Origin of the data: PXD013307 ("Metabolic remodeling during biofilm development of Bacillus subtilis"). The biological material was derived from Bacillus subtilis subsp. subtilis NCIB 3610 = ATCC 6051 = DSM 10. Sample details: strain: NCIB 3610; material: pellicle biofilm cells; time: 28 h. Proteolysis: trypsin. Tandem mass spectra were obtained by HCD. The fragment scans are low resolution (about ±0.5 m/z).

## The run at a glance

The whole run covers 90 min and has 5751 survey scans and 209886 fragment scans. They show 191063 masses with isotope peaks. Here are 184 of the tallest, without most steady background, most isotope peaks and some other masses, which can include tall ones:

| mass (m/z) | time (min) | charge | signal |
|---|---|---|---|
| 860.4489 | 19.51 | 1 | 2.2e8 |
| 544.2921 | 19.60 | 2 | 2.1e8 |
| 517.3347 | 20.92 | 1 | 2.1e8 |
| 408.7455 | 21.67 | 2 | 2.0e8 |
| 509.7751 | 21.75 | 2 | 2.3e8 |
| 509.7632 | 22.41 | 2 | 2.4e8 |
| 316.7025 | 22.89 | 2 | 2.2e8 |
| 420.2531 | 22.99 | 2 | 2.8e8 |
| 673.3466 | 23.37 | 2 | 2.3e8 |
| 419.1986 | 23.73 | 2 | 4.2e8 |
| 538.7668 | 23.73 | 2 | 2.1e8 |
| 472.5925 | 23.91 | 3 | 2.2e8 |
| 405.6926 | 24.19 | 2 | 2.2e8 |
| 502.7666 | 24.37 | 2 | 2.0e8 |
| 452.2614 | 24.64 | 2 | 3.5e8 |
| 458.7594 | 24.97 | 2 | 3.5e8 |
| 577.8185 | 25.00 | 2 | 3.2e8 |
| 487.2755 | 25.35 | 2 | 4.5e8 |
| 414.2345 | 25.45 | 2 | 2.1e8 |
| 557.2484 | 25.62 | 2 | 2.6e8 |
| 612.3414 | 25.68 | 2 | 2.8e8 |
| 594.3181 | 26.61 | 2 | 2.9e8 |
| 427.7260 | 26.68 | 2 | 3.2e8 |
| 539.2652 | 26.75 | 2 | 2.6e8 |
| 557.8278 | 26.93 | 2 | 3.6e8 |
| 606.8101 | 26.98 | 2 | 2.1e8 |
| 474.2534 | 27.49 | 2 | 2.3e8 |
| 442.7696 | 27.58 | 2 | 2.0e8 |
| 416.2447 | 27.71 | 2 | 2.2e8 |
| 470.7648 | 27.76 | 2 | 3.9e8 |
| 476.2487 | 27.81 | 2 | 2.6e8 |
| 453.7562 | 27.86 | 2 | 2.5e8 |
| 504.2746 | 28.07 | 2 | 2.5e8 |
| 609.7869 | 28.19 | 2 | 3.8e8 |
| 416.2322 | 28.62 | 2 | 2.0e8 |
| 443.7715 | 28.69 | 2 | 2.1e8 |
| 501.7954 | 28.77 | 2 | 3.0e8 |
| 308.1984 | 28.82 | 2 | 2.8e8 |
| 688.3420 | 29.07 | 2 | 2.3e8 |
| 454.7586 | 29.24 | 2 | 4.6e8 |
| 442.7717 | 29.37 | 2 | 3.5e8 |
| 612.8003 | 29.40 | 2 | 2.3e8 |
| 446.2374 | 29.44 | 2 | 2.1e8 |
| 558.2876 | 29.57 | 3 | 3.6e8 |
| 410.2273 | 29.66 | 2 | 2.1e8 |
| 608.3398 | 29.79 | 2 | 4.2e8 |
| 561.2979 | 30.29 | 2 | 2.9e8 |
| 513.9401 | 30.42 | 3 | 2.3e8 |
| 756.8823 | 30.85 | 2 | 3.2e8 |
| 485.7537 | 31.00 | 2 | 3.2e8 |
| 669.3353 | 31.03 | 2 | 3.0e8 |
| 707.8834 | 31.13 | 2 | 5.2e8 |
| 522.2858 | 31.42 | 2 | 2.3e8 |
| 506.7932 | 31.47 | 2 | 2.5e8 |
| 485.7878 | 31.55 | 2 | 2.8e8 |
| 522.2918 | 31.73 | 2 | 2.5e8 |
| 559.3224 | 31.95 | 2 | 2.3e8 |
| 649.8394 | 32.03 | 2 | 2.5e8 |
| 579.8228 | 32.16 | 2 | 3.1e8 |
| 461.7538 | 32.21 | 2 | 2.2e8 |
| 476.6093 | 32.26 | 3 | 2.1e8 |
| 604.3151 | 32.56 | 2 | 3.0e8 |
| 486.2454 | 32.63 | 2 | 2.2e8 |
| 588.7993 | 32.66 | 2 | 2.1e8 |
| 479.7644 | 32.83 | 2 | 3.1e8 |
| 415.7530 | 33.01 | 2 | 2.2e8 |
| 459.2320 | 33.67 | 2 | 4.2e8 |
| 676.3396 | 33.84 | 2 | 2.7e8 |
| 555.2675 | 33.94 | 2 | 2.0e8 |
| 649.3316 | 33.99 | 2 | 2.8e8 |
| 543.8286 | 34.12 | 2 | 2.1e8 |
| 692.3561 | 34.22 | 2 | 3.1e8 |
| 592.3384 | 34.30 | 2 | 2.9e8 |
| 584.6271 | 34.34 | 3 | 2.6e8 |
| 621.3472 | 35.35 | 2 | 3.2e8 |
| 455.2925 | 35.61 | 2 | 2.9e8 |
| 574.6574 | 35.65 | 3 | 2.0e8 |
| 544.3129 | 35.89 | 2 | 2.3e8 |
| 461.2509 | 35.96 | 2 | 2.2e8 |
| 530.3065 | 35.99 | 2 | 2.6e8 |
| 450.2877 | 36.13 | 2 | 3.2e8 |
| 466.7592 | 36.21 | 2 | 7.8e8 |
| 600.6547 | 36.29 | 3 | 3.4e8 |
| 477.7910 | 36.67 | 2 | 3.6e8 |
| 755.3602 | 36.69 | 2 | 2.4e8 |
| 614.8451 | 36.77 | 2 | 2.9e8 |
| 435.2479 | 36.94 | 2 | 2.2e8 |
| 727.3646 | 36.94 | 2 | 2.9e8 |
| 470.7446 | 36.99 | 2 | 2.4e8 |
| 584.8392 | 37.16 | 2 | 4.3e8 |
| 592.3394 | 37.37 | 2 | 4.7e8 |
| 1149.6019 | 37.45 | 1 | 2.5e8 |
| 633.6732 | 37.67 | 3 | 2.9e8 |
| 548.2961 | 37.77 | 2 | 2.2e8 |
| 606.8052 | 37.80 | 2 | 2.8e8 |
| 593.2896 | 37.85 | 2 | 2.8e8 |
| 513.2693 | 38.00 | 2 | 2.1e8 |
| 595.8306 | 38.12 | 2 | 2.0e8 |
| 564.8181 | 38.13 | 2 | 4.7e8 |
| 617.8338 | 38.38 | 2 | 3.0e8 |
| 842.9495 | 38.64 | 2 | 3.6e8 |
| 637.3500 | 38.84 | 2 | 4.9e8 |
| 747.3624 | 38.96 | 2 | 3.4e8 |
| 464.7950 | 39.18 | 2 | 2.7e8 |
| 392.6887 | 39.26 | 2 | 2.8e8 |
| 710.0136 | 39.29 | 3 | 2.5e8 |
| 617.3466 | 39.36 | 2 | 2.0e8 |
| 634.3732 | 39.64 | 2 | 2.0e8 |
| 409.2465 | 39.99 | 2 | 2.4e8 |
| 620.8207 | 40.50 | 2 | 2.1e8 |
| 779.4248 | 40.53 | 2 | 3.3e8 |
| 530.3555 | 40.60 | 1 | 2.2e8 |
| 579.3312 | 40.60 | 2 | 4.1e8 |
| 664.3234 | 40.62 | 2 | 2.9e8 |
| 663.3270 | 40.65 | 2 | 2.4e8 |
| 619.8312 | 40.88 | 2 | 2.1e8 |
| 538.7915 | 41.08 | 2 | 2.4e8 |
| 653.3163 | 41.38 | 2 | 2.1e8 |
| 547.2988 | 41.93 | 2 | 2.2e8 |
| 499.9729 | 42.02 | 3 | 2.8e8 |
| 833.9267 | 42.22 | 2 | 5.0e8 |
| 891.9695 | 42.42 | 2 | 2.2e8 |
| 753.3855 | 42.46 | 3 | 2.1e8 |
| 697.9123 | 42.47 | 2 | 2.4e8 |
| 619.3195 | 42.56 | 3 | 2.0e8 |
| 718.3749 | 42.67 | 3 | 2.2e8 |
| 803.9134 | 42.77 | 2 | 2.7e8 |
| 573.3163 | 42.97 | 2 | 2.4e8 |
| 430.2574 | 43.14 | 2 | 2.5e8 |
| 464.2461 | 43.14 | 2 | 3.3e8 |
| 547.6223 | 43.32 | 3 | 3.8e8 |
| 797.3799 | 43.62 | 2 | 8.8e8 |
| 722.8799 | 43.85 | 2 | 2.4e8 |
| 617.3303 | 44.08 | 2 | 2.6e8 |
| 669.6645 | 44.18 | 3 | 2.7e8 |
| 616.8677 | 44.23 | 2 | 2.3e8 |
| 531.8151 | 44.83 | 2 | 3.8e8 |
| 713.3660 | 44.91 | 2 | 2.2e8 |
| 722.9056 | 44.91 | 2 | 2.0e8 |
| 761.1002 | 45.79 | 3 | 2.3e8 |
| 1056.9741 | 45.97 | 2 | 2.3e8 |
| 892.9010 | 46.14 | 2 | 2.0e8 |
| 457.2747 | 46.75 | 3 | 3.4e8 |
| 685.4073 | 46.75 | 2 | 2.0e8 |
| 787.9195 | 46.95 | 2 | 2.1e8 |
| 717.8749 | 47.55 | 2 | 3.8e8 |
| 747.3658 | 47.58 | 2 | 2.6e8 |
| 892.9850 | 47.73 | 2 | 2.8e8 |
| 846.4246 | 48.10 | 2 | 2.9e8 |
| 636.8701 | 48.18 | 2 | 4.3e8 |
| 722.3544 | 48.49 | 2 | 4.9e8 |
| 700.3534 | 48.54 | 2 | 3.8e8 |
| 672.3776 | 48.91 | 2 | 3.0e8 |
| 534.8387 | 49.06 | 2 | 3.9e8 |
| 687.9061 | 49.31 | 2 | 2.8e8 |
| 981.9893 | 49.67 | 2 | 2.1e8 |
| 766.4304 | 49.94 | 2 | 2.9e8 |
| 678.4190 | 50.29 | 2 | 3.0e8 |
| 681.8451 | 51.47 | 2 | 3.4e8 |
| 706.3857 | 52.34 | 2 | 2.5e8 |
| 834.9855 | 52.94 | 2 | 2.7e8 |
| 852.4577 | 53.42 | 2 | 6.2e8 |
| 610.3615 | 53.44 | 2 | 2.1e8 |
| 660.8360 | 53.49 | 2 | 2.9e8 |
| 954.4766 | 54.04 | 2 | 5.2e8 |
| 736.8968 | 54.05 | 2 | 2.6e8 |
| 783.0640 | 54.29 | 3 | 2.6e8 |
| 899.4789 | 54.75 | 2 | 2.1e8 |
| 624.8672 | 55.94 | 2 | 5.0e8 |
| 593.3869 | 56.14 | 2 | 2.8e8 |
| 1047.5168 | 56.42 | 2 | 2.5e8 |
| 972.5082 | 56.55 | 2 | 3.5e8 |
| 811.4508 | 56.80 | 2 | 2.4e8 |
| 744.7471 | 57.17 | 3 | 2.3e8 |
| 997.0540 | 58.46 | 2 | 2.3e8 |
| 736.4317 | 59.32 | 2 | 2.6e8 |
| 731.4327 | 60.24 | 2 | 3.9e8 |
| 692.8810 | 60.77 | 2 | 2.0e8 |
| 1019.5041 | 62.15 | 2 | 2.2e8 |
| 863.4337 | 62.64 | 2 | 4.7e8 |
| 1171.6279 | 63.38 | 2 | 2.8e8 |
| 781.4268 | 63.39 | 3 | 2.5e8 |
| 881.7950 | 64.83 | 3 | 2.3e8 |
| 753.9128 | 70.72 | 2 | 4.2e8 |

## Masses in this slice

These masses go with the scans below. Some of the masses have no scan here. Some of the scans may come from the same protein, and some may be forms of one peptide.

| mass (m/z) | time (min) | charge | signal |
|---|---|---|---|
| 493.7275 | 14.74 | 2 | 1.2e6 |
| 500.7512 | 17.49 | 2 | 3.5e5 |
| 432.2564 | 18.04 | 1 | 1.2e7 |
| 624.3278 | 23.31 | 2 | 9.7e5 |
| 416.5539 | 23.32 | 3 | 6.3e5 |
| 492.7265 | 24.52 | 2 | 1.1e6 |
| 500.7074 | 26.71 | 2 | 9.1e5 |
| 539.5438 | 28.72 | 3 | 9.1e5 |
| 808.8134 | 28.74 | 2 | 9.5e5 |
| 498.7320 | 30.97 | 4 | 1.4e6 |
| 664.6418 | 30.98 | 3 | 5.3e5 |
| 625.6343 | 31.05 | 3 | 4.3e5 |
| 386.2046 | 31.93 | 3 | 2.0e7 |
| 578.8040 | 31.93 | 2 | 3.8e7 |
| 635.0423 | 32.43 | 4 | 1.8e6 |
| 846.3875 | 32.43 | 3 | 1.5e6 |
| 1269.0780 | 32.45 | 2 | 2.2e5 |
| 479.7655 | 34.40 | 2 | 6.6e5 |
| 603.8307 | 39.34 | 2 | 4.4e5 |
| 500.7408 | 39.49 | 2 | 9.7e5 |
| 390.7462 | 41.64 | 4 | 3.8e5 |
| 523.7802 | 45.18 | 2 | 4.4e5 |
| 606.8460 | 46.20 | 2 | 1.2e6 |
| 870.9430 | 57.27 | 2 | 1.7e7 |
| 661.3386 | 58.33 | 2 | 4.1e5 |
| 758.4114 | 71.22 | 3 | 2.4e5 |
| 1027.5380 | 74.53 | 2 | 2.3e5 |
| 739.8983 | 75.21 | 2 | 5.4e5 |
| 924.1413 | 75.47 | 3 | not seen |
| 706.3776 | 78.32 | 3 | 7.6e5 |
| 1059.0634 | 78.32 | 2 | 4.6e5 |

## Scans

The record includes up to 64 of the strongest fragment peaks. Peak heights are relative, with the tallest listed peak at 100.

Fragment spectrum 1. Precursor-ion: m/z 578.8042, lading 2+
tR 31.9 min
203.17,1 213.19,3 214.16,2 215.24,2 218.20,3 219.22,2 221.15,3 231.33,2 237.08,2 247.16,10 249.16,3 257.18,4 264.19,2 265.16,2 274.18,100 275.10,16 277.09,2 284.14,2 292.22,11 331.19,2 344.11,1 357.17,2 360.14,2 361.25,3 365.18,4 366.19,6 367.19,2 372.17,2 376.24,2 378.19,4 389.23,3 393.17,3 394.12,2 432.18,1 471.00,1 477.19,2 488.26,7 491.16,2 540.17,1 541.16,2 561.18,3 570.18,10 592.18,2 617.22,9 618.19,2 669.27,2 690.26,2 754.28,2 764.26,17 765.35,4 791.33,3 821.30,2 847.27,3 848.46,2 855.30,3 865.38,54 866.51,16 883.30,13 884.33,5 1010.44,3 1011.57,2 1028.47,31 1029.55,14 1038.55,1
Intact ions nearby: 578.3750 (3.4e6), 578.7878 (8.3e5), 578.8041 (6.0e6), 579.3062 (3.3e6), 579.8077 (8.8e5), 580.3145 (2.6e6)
Peptide candidates:
#1 KYTFEVDVR, probability 0.99
From: Large ribosomal subunit protein uL23 (rplW, P42924)
Ion assignments: 274.18 (y2), 865.38 (y7), 1028.47 (y8), 764.26 (y6), 866.51 (y7 M+1), 1029.55 (y8 M+1), 883.30 (b7), 292.22 (b2), 617.22 (y5), 488.26 (y4), 884.33 (b7 M+1), 257.18 (y2-NH3), 765.35 (y6 M+1), 365.18 (a3), 389.23 (y3), 393.17 (b3), 1010.44 (y8-H2O), 376.24 (b3-NH3), 264.19 (a2), 669.27 (b5), 1011.57 (y8-H2O M+1), 618.19 (y5 M+1)

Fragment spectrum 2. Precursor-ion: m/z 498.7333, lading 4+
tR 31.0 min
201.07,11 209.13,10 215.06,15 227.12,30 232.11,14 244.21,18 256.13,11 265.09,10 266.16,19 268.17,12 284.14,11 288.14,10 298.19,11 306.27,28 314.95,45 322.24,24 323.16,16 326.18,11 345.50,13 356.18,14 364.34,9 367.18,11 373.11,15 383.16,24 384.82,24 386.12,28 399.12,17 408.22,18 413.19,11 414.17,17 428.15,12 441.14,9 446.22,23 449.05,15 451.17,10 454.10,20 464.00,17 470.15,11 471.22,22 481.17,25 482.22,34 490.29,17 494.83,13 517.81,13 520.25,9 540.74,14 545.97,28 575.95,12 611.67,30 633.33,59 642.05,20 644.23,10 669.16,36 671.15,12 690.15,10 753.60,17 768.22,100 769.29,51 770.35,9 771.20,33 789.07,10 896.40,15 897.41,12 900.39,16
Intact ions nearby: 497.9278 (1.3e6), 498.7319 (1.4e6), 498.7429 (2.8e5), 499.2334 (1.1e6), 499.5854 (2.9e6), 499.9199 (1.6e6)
Peptide candidates:
#1 KDEPWDMGHKPGYEFR, probability 0.99
From: Toxin YqcG (yqcG, P45942)
Ion assignments: 768.22 (y6), 769.29 (y6 M+1), 669.16 (y11++), 771.20 (b6 or b13++), 386.12 (b6++), 545.97 (y9++), 322.24 (y2), 244.21 (b2), 896.40 (y7), 373.11 (b3), 671.15 (y5), 470.15 (b4), 451.17 (y3)

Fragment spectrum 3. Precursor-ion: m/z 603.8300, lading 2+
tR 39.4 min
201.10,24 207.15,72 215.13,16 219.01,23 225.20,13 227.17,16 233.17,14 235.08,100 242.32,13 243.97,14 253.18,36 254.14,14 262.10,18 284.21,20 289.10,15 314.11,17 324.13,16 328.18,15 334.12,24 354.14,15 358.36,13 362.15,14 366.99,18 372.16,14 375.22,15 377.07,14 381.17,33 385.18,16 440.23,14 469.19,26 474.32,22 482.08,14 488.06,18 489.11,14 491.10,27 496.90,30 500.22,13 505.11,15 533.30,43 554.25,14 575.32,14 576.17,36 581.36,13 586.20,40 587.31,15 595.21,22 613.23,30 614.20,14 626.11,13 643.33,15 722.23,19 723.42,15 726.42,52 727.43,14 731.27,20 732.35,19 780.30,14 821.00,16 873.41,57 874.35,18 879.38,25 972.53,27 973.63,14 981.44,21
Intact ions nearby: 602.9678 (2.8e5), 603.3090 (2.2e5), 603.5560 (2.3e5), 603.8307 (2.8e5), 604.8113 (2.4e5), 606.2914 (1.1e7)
Peptide candidates:
#1 YAVFLLDHTK, probability 0.99
From: SPbeta prophage-derived putative transcriptional regulator YosT (yosT, O34775)
Ion assignments: 235.08 (b2), 207.15 (a2), 873.41 (y7), 726.42 (y6), 613.23 (y5), 972.53 (y8), 334.12 (b3), 874.35 (y7 M+1), 385.18 (y3), 973.63 (y8 M+1), 727.43 (y6 M+1), 614.20 (y5 M+1), 500.22 (y4)

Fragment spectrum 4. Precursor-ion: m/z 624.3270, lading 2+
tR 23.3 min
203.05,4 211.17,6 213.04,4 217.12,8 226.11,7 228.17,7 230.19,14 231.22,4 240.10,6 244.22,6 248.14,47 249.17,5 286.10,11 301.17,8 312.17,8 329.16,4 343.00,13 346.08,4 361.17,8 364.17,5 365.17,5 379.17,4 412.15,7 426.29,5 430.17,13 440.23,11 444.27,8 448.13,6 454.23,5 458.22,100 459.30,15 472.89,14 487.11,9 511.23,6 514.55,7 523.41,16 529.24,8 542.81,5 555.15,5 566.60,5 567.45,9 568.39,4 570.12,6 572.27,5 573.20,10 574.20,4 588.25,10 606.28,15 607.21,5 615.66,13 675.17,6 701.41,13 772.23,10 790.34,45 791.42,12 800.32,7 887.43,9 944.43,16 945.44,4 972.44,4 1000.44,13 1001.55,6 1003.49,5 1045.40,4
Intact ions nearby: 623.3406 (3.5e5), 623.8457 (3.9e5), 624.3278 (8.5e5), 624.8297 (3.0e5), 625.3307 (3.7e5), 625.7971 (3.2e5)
Peptide candidates:
#1 DSTGSVKDPLTK, probability 0.99
From: Toxin YqcG (yqcG, P45942)
Ion assignments: 458.22 (y4), 248.14 (y2), 790.34 (b8), 523.41 (y10++), 944.43 (y9), 459.30 (y4 M+1), 230.19 (y2-H2O), 472.89 (y9++), 701.41 (y6), 430.17 (b5-H2O), 1000.44 (b10), 343.00 (b4-H2O), 791.42 (b8 M+1), 286.10 (b3-H2O), 440.23 (y4-H2O), 772.23 (b8-H2O), 573.20 (y5), 887.43 (y8), 444.27 (y8++ or b9++), 361.17 (y3 or b4), 529.24 (b6-H2O), 1001.55 (b10 M+1), 675.17 (b7), 448.13 (b5), 574.20 (y5 M+1), 203.05 (b2), 972.44 (a10), 945.44 (y9 M+1)

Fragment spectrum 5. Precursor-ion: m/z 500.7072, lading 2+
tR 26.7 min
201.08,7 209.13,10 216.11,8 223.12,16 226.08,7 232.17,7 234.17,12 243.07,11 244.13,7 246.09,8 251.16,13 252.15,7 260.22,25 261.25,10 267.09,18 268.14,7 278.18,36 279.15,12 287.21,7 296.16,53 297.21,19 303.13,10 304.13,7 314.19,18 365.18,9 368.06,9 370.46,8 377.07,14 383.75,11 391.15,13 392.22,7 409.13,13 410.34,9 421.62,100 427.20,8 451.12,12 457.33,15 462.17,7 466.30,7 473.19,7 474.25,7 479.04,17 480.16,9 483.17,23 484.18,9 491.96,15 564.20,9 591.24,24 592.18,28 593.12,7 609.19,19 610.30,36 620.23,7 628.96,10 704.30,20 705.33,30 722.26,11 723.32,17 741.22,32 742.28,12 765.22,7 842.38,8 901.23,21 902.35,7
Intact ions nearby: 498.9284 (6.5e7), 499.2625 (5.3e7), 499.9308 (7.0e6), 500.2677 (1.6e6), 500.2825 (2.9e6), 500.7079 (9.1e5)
Peptide candidates:
#1 VC(cam)MMNMSK, probability 0.99
From: Aspartate ammonia-lyase (ansB, P26899)
Ion assignments: 610.30 (y5), 741.22 (y6), 592.18 (y5-H2O), 260.22 (b2), 901.23 (y7), 479.04 (y4), 491.96 (parent-H2O++), 391.15 (b3), 234.17 (y2), 742.28 (y6 M+1), 451.12 (y7++), 365.18 (y3), 216.11 (y2-H2O), 232.17 (a2), 902.35 (y7 M+1), 462.17 (y4-NH3)

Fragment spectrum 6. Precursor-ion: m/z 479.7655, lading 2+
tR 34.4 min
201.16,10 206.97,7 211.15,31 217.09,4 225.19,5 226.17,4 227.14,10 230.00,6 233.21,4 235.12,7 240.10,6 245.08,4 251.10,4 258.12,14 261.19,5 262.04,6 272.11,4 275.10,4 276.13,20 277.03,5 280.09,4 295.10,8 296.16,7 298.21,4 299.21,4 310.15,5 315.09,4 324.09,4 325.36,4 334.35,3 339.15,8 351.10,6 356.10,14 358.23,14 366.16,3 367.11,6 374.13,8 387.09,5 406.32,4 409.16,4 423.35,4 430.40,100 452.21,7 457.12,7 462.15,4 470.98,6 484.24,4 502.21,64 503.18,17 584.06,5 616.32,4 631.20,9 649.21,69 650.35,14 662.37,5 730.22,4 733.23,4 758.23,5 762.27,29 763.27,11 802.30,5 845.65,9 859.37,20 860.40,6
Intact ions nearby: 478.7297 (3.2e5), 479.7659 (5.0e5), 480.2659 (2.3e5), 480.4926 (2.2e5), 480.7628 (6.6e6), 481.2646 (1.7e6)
Peptide candidates:
#1 VPIFPEEK, probability 0.99
From: Sensor histidine kinase LiaS (liaS, O32198)
Ion assignments: 430.40 (y7++), 649.21 (y5), 502.21 (y4), 762.27 (y6), 859.37 (y7), 276.13 (y2), 503.18 (y4 M+1), 258.12 (y2-H2O), 650.35 (y5 M+1), 763.27 (y6 M+1), 631.20 (y5-H2O), 457.12 (b4), 860.40 (y7 M+1), 387.09 (y3-H2O), 310.15 (b3), 484.24 (y4-H2O)

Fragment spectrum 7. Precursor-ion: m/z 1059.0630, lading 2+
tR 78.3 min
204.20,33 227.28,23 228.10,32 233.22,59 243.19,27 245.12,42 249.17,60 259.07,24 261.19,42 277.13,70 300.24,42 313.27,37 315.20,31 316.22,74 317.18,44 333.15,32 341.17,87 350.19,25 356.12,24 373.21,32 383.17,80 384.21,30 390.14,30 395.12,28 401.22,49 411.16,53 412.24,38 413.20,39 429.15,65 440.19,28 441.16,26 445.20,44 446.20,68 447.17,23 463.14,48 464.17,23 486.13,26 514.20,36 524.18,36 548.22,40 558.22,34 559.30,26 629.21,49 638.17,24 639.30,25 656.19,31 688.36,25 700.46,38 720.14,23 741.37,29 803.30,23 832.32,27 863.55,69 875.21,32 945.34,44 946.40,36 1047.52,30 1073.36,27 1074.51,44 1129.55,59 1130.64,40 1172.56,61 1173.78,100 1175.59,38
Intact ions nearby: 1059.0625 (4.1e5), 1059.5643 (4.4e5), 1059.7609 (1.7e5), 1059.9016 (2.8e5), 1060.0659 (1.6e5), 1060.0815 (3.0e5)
Peptide candidates:
#1 LYEGIGQAIVQAADEILEGK, probability 0.99
From: Aspartate ammonia-lyase (ansB, P26899)
Ion assignments: 277.13 (b2), 446.20 (y4), 1172.56 (y11), 249.17 (a2), 463.14 (b4), 445.20 (b4-H2O), 945.34 (y9), 558.22 (b5-H2O), 204.20 (y2), 333.15 (y3), 1073.36 (y10), 832.32 (b8), 559.30 (y5), 688.36 (y6), 259.07 (b2-H2O), 803.30 (y7), 447.17 (y4 M+1)

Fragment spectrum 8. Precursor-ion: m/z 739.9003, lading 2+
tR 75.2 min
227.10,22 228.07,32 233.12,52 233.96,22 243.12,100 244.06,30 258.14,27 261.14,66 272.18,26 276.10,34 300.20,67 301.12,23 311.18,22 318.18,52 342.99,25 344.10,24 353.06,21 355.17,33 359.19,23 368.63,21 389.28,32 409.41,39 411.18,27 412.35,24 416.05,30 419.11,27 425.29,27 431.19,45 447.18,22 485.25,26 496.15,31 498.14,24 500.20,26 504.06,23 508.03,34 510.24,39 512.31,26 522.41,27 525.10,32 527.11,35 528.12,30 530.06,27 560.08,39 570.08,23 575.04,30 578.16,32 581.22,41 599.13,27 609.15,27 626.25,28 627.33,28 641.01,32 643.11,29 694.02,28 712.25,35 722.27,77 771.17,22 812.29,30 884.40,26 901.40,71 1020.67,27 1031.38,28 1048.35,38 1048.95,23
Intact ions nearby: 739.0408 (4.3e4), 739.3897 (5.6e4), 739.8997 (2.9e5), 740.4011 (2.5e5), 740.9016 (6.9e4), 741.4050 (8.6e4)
Peptide candidates:
#1 LLGNEVFGAFLGEL, probability 0.99
From: Heme chaperone HemW (hemW, P54304)
Ion assignments: 901.40 (b9), 261.14 (y2), 318.18 (y3), 431.19 (y4), 510.24 (b5-NH3), 1048.35 (b10), 527.11 (b5), 578.16 (y5), 812.29 (b8-H2O), 626.25 (b6), 1031.38 (b10-NH3), 609.15 (b6-NH3), 884.40 (b9-NH3), 227.10 (b2)

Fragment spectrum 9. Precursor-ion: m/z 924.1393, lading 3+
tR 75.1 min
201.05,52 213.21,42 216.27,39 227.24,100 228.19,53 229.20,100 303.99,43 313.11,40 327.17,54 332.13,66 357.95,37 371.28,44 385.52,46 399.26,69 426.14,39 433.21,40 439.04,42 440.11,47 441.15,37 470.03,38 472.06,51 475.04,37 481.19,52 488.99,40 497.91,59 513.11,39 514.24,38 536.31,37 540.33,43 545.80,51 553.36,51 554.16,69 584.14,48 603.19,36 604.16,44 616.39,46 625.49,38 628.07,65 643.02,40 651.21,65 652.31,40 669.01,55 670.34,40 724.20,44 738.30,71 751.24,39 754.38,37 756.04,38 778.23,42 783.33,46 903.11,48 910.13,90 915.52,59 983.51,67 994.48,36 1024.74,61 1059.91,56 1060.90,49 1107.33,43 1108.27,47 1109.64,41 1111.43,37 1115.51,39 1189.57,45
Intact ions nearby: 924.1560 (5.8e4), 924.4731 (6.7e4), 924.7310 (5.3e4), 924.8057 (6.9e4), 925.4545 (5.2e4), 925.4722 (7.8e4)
Peptide candidates:
#1 DLHDAVSQQLFAISMMTSAVLEHVK, probability 0.65
#2 LLINVVAGGDPYELAGDGLFISHDER, probability 0.15
The evidence is split between these peptides.
From: Sensor histidine kinase LiaS (liaS, O32198), if the peptide is right
Ion assignments under the best match: 738.30 (b7), 983.51 (y9), 651.21 (b6), 497.91 (b9++), 201.05 (a2), 481.19 (b4), 994.48 (b9)

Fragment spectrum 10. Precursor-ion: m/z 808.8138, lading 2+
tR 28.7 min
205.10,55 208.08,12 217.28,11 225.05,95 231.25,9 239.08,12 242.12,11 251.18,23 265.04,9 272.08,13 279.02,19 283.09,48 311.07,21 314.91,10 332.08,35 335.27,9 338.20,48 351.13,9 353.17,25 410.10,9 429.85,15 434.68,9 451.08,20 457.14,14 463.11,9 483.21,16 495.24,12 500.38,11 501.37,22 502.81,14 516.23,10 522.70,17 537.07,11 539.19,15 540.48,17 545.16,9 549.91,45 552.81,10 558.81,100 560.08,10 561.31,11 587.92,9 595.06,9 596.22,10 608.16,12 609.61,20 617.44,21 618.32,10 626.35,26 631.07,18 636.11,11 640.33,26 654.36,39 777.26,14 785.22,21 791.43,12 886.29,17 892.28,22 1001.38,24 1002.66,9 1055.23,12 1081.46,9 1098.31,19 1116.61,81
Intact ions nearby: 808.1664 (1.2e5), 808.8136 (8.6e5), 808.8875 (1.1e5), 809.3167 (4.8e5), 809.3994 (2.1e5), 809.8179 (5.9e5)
Peptide candidates:
#1 SHKGEDMTDDYFGD, probability 0.99
From: Toxin YqcG (yqcG, P45942)
Ion assignments: 558.81 (b10++), 225.05 (b2), 1116.61 (b10), 338.20 (y3), 654.36 (b6), 626.35 (a6), 353.17 (b3), 1001.38 (b9), 501.37 (y4 or b9++), 785.22 (b7), 886.29 (b8), 483.21 (y4-H2O), 539.19 (b5), 335.27 (b3-H2O), 410.10 (b4)

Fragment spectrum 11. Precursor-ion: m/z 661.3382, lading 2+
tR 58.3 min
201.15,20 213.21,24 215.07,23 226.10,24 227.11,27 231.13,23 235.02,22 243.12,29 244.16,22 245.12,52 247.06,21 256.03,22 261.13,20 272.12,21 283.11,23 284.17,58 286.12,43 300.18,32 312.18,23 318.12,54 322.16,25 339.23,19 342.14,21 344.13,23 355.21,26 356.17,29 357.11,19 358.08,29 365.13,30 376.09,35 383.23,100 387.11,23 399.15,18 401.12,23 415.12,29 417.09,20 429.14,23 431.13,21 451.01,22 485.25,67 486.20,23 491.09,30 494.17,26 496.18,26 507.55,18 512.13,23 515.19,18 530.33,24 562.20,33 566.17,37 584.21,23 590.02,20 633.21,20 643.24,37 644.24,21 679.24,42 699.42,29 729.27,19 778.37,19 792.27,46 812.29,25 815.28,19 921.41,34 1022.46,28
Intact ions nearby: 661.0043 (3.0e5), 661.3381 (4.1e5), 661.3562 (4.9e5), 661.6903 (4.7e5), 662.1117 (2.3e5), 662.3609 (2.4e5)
Peptide candidates:
#1 EGLTELLDEFR, probability 0.99
From: Sensor histidine kinase LiaS (liaS, O32198)
Ion assignments: 792.27 (y6), 679.24 (y5), 643.24 (b6), 566.17 (y4), 921.41 (y7), 300.18 (b3), 1022.46 (y8), 322.16 (y2), 512.13 (b5-H2O), 401.12 (b4), 451.01 (y3), 272.12 (a3)

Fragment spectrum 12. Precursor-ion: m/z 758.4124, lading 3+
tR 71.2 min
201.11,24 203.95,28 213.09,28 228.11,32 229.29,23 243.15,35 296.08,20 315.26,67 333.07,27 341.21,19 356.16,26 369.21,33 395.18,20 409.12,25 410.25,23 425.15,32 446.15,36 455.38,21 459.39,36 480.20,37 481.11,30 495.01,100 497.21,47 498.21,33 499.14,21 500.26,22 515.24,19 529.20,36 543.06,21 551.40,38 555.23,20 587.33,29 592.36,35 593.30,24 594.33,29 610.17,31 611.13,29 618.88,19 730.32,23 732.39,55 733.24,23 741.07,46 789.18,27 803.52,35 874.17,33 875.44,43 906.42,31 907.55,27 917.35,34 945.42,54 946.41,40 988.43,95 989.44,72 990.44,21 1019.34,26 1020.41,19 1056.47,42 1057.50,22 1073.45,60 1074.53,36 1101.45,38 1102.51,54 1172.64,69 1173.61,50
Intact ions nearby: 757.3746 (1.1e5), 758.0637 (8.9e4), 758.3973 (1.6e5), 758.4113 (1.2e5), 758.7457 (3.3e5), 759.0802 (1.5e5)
Against scan 7, the neutral mass is about 156.10 Da heavier. Recurring here: that scan's y2, y3, y4, y7, y9, y10 and y11. Shifted by that mass: scan 7's b8 to 988.43 (b9 here).
Peptide candidates:
#1 RLYEGIGQAIVQAADEILEGK, probability 0.99
From: Aspartate ammonia-lyase (ansB, P26899)
Ion assignments: 988.43 (b9), 989.44 (b9 M+1), 1172.64 (y11), 1073.45 (y10), 732.39 (b6), 945.42 (y9), 1173.61 (y11 M+1), 946.41 (y9 M+1), 1101.45 (b10), 551.40 (b10++), 1074.53 (y10 M+1), 446.15 (y4), 459.39 (b8++), 803.52 (y7), 917.35 (b8), 203.95 (y2), 333.07 (y3), 733.24 (b6 M+1), 395.18 (b7++)

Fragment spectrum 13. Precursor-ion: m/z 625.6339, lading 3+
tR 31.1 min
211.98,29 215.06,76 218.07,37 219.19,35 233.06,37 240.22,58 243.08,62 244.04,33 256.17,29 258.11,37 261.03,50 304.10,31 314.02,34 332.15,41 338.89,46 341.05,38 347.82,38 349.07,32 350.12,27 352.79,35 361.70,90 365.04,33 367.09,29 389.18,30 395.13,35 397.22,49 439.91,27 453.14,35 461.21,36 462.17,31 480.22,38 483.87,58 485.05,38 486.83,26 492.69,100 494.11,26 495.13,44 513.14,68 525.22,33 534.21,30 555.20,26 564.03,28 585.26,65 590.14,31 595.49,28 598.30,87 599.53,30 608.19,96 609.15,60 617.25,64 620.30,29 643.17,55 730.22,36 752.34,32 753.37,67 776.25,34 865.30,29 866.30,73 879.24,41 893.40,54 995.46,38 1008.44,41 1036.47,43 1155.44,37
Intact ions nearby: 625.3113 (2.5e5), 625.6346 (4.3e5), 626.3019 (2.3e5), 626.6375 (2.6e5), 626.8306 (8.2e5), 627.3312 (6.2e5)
Peptide candidates:
#1 MEAHGIHQYEISNFAK, probability 0.99
From: Heme chaperone HemW (hemW, P54304)
Ion assignments: 261.03 (b2), 332.15 (b3), 233.06 (a2), 218.07 (y2), 461.21 (y4-H2O), 453.14 (b8++), 776.25 (b7), 365.04 (y3), 304.10 (a3), 534.21 (b9++), 865.30 (b15++)

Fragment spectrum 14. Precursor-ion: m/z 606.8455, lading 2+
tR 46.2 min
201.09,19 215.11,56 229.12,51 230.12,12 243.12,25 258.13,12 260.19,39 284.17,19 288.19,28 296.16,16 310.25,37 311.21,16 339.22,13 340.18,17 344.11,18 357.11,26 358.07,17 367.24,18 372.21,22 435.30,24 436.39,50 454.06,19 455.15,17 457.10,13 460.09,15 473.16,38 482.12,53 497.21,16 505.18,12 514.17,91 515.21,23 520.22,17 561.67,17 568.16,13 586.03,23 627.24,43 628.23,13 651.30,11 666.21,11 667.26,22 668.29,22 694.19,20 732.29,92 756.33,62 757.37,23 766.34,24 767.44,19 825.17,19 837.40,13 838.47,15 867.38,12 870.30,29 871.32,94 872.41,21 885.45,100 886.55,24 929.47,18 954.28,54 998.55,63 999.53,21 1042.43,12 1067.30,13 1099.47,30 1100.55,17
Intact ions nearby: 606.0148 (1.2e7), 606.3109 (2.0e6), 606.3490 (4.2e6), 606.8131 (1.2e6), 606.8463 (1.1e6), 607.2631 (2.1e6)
Peptide candidates:
#1 ITIEELPELR, probability 0.99
From: SPbeta prophage-derived putative transcriptional regulator YosT (yosT, O34775)
Ion assignments: 885.45 (y7), 514.17 (y4), 998.55 (y8), 756.33 (y6), 215.11 (b2), 627.24 (y5), 310.25 (b3-H2O), 1099.47 (y9), 288.19 (y2), 886.55 (y7 M+1), 586.03 (b5), 757.37 (y6 M+1), 515.21 (y4 M+1), 999.53 (y8 M+1), 1100.55 (y9 M+1), 497.21 (y4-NH3), 457.10 (b4), 628.23 (y5 M+1), 568.16 (b5-H2O), 867.38 (y7-H2O)

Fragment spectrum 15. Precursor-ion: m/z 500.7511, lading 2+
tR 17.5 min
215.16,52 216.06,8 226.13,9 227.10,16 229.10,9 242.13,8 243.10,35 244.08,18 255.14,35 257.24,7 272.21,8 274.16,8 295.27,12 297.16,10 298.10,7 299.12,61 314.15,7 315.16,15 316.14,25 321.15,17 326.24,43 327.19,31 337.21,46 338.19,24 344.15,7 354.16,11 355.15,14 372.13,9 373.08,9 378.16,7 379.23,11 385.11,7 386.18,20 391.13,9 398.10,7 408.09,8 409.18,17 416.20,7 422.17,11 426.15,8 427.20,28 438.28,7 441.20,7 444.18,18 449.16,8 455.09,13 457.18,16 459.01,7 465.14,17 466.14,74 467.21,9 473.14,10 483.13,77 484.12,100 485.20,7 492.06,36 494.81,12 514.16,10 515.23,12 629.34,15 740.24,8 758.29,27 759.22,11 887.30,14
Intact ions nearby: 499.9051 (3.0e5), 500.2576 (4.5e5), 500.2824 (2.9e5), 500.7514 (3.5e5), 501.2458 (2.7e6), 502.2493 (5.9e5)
Peptide candidates:
#1 LEENAKPAE, probability 0.99
From: Putative transport protein YueF (yueF, O32095)
Ion assignments: 215.16 (a2), 492.06 (parent-H2O++), 243.10 (b2), 427.20 (y4-NH3 or b8++), 758.29 (y7), 316.14 (y3), 444.18 (y4), 629.34 (y6), 315.16 (y6++), 887.30 (y8), 515.23 (y5), 354.16 (b3-H2O), 759.22 (y7 M+1), 372.13 (b3), 740.24 (y7-H2O), 426.15 (y4-H2O), 344.15 (a3)

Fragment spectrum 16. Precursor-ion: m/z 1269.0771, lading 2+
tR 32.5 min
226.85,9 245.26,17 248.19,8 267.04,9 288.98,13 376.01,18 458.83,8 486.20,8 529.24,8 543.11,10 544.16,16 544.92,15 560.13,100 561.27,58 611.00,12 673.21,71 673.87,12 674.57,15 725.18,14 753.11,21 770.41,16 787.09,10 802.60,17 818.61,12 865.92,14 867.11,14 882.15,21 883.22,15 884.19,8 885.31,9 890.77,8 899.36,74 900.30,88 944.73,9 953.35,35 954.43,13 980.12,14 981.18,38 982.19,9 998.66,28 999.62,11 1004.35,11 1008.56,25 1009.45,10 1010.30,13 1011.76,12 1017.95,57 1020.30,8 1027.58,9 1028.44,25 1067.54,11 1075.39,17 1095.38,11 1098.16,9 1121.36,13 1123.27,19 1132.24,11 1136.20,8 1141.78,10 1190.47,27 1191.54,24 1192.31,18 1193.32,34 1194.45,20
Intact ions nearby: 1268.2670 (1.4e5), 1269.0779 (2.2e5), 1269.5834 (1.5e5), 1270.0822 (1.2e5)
Peptide candidates:
#1 QFLDEHNNPDHYQPELPSSNR, probability 0.99
From: Toxin YqcG (yqcG, P45942)
Ion assignments: 560.13 (y5), 899.36 (y8), 673.21 (y6), 1017.95 (y17++), 981.18 (b8-NH3), 953.35 (y16++), 1193.32 (b10-NH3), 1190.47 (y10), 1191.54 (y10 M+1), 753.11 (b6-NH3), 1194.45 (b10-NH3 M+1), 376.01 (y3), 770.41 (b6 or y13++), 288.98 (y2), 1067.54 (a9), 1095.38 (b9), 543.11 (y5-NH3), 982.19 (b8-NH3 M+1), 1027.58 (y9), 248.19 (a2), 486.20 (b4-H2O)

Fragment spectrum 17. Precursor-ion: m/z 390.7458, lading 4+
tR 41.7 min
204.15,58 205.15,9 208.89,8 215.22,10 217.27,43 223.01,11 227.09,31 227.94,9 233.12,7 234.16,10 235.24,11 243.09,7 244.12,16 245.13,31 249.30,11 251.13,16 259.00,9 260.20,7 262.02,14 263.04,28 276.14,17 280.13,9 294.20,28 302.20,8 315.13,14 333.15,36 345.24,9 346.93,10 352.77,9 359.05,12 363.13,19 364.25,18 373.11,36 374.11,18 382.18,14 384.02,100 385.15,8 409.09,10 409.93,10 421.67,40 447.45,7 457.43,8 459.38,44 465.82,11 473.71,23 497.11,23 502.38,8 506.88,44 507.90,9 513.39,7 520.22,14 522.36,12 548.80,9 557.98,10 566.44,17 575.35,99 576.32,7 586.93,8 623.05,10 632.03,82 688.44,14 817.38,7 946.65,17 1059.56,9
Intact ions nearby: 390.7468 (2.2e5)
Peptide candidates:
#1 ALLLHLRPVTLEGK, probability 0.99
From: Sensor histidine kinase LiaS (liaS, O32198)
Ion assignments: 384.02 (y10+++), 575.35 (y10++), 632.03 (y11++), 204.15 (y2), 506.88 (y9++), 459.38 (y12+++), 421.67 (y11+++), 333.15 (y3), 315.13 (y3-H2O), 688.44 (y12++), 557.98 (b10++), 280.13 (b3-H2O), 817.38 (b7)

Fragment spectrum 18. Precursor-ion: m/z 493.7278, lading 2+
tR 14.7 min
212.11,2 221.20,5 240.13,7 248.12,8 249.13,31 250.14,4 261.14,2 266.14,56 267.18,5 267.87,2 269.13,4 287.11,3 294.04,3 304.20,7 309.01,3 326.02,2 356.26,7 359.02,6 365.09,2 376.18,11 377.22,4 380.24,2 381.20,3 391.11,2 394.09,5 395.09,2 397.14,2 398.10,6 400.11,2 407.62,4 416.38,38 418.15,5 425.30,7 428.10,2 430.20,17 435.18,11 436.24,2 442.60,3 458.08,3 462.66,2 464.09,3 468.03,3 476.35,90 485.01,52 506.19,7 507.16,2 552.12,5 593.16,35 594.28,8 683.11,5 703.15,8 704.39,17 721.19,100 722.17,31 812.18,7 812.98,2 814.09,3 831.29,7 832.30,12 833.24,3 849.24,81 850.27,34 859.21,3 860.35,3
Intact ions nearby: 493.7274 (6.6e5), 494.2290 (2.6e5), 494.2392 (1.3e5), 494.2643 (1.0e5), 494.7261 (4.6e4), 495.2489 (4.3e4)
Peptide candidates:
#1 HQQSAMER, probability 0.99
From: Toxin YqcG (yqcG, P45942)
Ion assignments: 721.19 (y6), 849.24 (y7), 266.14 (b2), 485.01 (parent-H2O++), 593.16 (y5), 850.27 (y7 M+1), 722.17 (y6 M+1), 249.13 (b2-NH3), 704.39 (y6-NH3), 832.30 (y7-NH3), 376.18 (b3-H2O), 435.18 (y3), 248.12 (b2-H2O), 703.15 (y6-H2O), 594.28 (y5 M+1), 304.20 (y2), 831.29 (y7-H2O), 812.18 (b7), 506.19 (y4), 683.11 (b6), 394.09 (b3), 418.15 (y3-NH3), 552.12 (b5), 287.11 (y2-NH3), 464.09 (b4-NH3), 833.24 (y7-NH3 M+1), 436.24 (y3 M+1), 812.98 (b7 M+1), 507.16 (y4 M+1)

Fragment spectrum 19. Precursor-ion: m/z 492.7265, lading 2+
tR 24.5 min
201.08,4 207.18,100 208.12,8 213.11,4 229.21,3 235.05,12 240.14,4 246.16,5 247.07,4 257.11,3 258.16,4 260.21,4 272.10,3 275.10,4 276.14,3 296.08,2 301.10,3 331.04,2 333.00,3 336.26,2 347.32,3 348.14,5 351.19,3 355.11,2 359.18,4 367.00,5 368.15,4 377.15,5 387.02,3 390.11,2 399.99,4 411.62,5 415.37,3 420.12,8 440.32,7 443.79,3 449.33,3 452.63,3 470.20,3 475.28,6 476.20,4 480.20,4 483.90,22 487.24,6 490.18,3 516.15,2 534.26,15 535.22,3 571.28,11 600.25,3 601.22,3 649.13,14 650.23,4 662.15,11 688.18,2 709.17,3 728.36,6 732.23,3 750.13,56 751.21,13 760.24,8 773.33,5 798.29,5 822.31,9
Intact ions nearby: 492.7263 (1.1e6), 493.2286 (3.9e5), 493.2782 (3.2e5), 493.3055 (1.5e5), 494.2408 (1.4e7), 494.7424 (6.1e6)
Peptide candidates:
#1 SFTDNC(cam)LK, probability 0.99
From: Aspartate ammonia-lyase (ansB, P26899)
Ion assignments: 207.18 (a2), 750.13 (y6), 483.90 (parent-H2O++), 534.26 (y4), 649.13 (y5), 751.21 (y6 M+1), 235.05 (b2), 420.12 (y3), 650.23 (y5 M+1), 260.21 (y2), 732.23 (y6-H2O), 535.22 (y4 M+1)

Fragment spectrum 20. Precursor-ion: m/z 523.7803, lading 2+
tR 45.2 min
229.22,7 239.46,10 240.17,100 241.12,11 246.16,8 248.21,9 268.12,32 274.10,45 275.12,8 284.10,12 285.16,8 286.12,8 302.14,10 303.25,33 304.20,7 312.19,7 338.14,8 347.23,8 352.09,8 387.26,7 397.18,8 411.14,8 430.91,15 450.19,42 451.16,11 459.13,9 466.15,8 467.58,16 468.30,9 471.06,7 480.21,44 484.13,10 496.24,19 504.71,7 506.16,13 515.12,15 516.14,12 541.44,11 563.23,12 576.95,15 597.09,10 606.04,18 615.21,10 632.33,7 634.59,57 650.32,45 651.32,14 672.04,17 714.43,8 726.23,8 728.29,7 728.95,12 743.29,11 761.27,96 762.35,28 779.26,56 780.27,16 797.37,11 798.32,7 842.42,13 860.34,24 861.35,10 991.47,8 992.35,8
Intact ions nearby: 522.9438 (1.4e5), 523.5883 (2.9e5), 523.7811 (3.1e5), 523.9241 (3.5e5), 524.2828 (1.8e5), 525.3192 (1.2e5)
Peptide candidates:
#1 DAVE(-h2o)SIFGVK, probability 0.70
#2 D(-h2o)AVESIFGVK, probability 0.15
The site of the modification is ambiguous.
From: Large ribosomal subunit protein uL23 (rplW, P42924)
Ion assignments under the best match: 761.27 (y7), 650.32 (y6), 450.19 (y4), 303.25 (y3), 268.12 (b3-H2O), 762.35 (y7 M+1), 860.34 (y8), 430.91 (y8++), 651.32 (y6 M+1), 842.42 (y8-H2O), 563.23 (y5), 451.16 (y4 M+1), 743.29 (y7-H2O), 861.35 (y8 M+1), 484.13 (b5), 597.09 (b6), 246.16 (y2), 397.18 (b4), 286.12 (b3), 726.23 (b7-H2O), 229.22 (y2-NH3), 632.33 (y6-H2O)

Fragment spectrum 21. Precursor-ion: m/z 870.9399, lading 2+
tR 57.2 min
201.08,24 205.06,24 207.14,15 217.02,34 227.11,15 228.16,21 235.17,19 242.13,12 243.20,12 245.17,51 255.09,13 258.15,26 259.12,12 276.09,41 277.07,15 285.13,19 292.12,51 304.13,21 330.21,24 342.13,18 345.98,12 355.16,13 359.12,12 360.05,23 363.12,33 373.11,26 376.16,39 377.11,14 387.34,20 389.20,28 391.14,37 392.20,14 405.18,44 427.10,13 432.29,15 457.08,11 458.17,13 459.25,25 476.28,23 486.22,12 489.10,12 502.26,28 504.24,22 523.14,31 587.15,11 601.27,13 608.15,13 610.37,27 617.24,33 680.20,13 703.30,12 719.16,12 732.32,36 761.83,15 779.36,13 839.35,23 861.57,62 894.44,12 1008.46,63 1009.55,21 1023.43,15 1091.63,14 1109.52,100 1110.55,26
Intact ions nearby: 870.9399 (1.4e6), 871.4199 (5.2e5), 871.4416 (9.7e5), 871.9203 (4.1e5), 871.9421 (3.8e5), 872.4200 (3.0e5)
Peptide candidates:
#1 LSFGVQTFEDDLLEK, probability 0.99
From: Heme chaperone HemW (hemW, P54304)
Ion assignments: 1109.52 (y9), 1008.46 (y8), 405.18 (b4), 276.09 (y2), 732.32 (y6), 617.24 (y5), 502.26 (y4), 389.20 (y3), 1110.55 (y9 M+1), 258.15 (y2-H2O), 330.21 (b3-H2O), 201.08 (b2), 476.28 (a5), 504.24 (b5), 486.22 (b5-H2O)

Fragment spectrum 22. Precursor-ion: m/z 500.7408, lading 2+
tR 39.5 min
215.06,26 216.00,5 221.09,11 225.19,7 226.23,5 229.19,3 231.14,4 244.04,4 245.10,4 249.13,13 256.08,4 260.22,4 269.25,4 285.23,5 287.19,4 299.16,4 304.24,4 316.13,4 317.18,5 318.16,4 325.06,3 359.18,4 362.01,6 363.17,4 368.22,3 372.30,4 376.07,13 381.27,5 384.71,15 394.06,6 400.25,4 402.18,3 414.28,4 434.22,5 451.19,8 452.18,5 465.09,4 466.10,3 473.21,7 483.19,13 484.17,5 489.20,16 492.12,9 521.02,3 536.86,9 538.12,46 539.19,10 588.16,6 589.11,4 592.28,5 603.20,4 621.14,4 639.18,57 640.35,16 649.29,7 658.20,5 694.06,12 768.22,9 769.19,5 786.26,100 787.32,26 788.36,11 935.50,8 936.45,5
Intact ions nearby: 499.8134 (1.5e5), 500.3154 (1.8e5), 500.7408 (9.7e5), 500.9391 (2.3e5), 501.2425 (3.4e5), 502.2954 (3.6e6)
Peptide candidates:
#1 DVFTSFER, probability 0.99
From: Heme chaperone HemW (hemW, P54304)
Ion assignments: 786.26 (y6), 639.18 (y5), 538.12 (y4), 787.32 (y6 M+1), 215.06 (b2), 640.35 (y5 M+1), 384.71 (y6-H2O++), 539.19 (y4 M+1), 768.22 (y6-H2O), 451.19 (y3), 362.01 (b3), 621.14 (y5-H2O)

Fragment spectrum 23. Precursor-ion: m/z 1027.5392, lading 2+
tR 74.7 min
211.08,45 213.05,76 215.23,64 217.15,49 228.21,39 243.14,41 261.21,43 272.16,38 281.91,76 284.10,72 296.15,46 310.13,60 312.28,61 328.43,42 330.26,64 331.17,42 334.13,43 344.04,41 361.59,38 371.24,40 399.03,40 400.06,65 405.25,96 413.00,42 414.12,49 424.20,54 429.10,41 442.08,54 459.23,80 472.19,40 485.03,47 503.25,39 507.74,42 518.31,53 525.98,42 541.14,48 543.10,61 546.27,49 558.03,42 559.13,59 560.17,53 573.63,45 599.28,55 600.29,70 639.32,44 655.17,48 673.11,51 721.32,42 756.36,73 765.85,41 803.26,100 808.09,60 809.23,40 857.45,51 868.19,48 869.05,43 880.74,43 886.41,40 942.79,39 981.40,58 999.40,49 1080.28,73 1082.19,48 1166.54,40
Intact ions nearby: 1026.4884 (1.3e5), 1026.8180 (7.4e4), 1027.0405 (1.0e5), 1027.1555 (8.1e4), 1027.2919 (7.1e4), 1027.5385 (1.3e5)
Peptide candidates: not identified

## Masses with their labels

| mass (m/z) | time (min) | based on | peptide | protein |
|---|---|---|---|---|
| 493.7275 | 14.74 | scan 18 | HQQSAMER | yqcG |
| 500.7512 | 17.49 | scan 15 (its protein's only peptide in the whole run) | LEENAKPAE | yueF (rests on one peptide) |
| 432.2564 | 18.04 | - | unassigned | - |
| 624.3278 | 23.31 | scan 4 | DSTGSVKDPLTK | yqcG |
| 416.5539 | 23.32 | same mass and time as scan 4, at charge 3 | DSTGSVKDPLTK | yqcG |
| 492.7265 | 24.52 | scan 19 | SFTDNC(cam)LK | ansB |
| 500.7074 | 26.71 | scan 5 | VC(cam)MMNMSK | ansB |
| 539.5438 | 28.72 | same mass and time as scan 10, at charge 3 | SHKGEDMTDDYFGD | yqcG |
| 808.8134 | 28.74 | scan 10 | SHKGEDMTDDYFGD | yqcG |
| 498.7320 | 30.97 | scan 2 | KDEPWDMGHKPGYEFR | yqcG |
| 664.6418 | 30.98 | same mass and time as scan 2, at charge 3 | KDEPWDMGHKPGYEFR | yqcG |
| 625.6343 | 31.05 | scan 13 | MEAHGIHQYEISNFAK | hemW |
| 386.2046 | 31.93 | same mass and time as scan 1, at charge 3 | KYTFEVDVR | rplW |
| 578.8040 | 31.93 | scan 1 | KYTFEVDVR | rplW |
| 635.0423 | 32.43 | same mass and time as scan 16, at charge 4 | QFLDEHNNPDHYQPELPSSNR | yqcG |
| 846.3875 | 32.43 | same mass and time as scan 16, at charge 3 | QFLDEHNNPDHYQPELPSSNR | yqcG |
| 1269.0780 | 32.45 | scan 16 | QFLDEHNNPDHYQPELPSSNR | yqcG |
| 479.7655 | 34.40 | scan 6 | VPIFPEEK | liaS |
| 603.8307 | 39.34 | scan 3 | YAVFLLDHTK | yosT |
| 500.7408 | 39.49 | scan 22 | DVFTSFER | hemW |
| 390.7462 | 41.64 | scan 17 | ALLLHLRPVTLEGK | liaS |
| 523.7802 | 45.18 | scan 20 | DAVE(-h2o)SIFGVK (site uncertain) | rplW |
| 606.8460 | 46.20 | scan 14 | ITIEELPELR | yosT |
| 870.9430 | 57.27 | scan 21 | LSFGVQTFEDDLLEK | hemW |
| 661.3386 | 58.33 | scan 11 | EGLTELLDEFR | liaS |
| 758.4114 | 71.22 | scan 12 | RLYEGIGQAIVQAADEILEGK | ansB |
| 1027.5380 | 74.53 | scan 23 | unassigned | - |
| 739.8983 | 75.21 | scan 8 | LLGNEVFGAFLGEL | hemW |
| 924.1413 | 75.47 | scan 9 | DLHDAVSQQLFAISMMTSAVLEHVK (uncertain) | liaS, if the peptide is right |
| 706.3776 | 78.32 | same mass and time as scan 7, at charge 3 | LYEGIGQAIVQAADEILEGK | ansB |
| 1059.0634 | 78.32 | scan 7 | LYEGIGQAIVQAADEILEGK | ansB |

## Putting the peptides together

- Scans 1 and 20: 2 peptides of Large ribosomal subunit protein uL23 (rplW, P42924). These scans cover residues 25-33 and 41-50 of its 95 residues.
- Scans 2, 4, 10, 16 and 18: 5 peptides of Toxin YqcG (yqcG, P45942). These scans cover residues 451-462, 467-482, 484-491 and 497-531 of its 531 residues.
- Scans 3 and 14: 2 peptides of SPbeta prophage-derived putative transcriptional regulator YosT (yosT, O34775). These scans cover residues 3-12 and 93-102 of its 149 residues.
- Scans 5, 7, 12 and 19: 4 peptides of Aspartate ammonia-lyase (ansB, P26899). These scans cover residues 68-88, 286-293 and 385-392 of its 475 residues.
- Scans 6, 11 and 17: 3 peptides of Sensor histidine kinase LiaS (liaS, O32198). These scans cover residues 207-220, 224-234 and 342-349 of its 360 residues. Scan 9 may belong here too.
- Scans 8, 13, 21 and 22: 4 peptides of Heme chaperone HemW (hemW, P54304). These scans cover residues 116-130, 139-146, 227-242 and 366-379 of its 379 residues.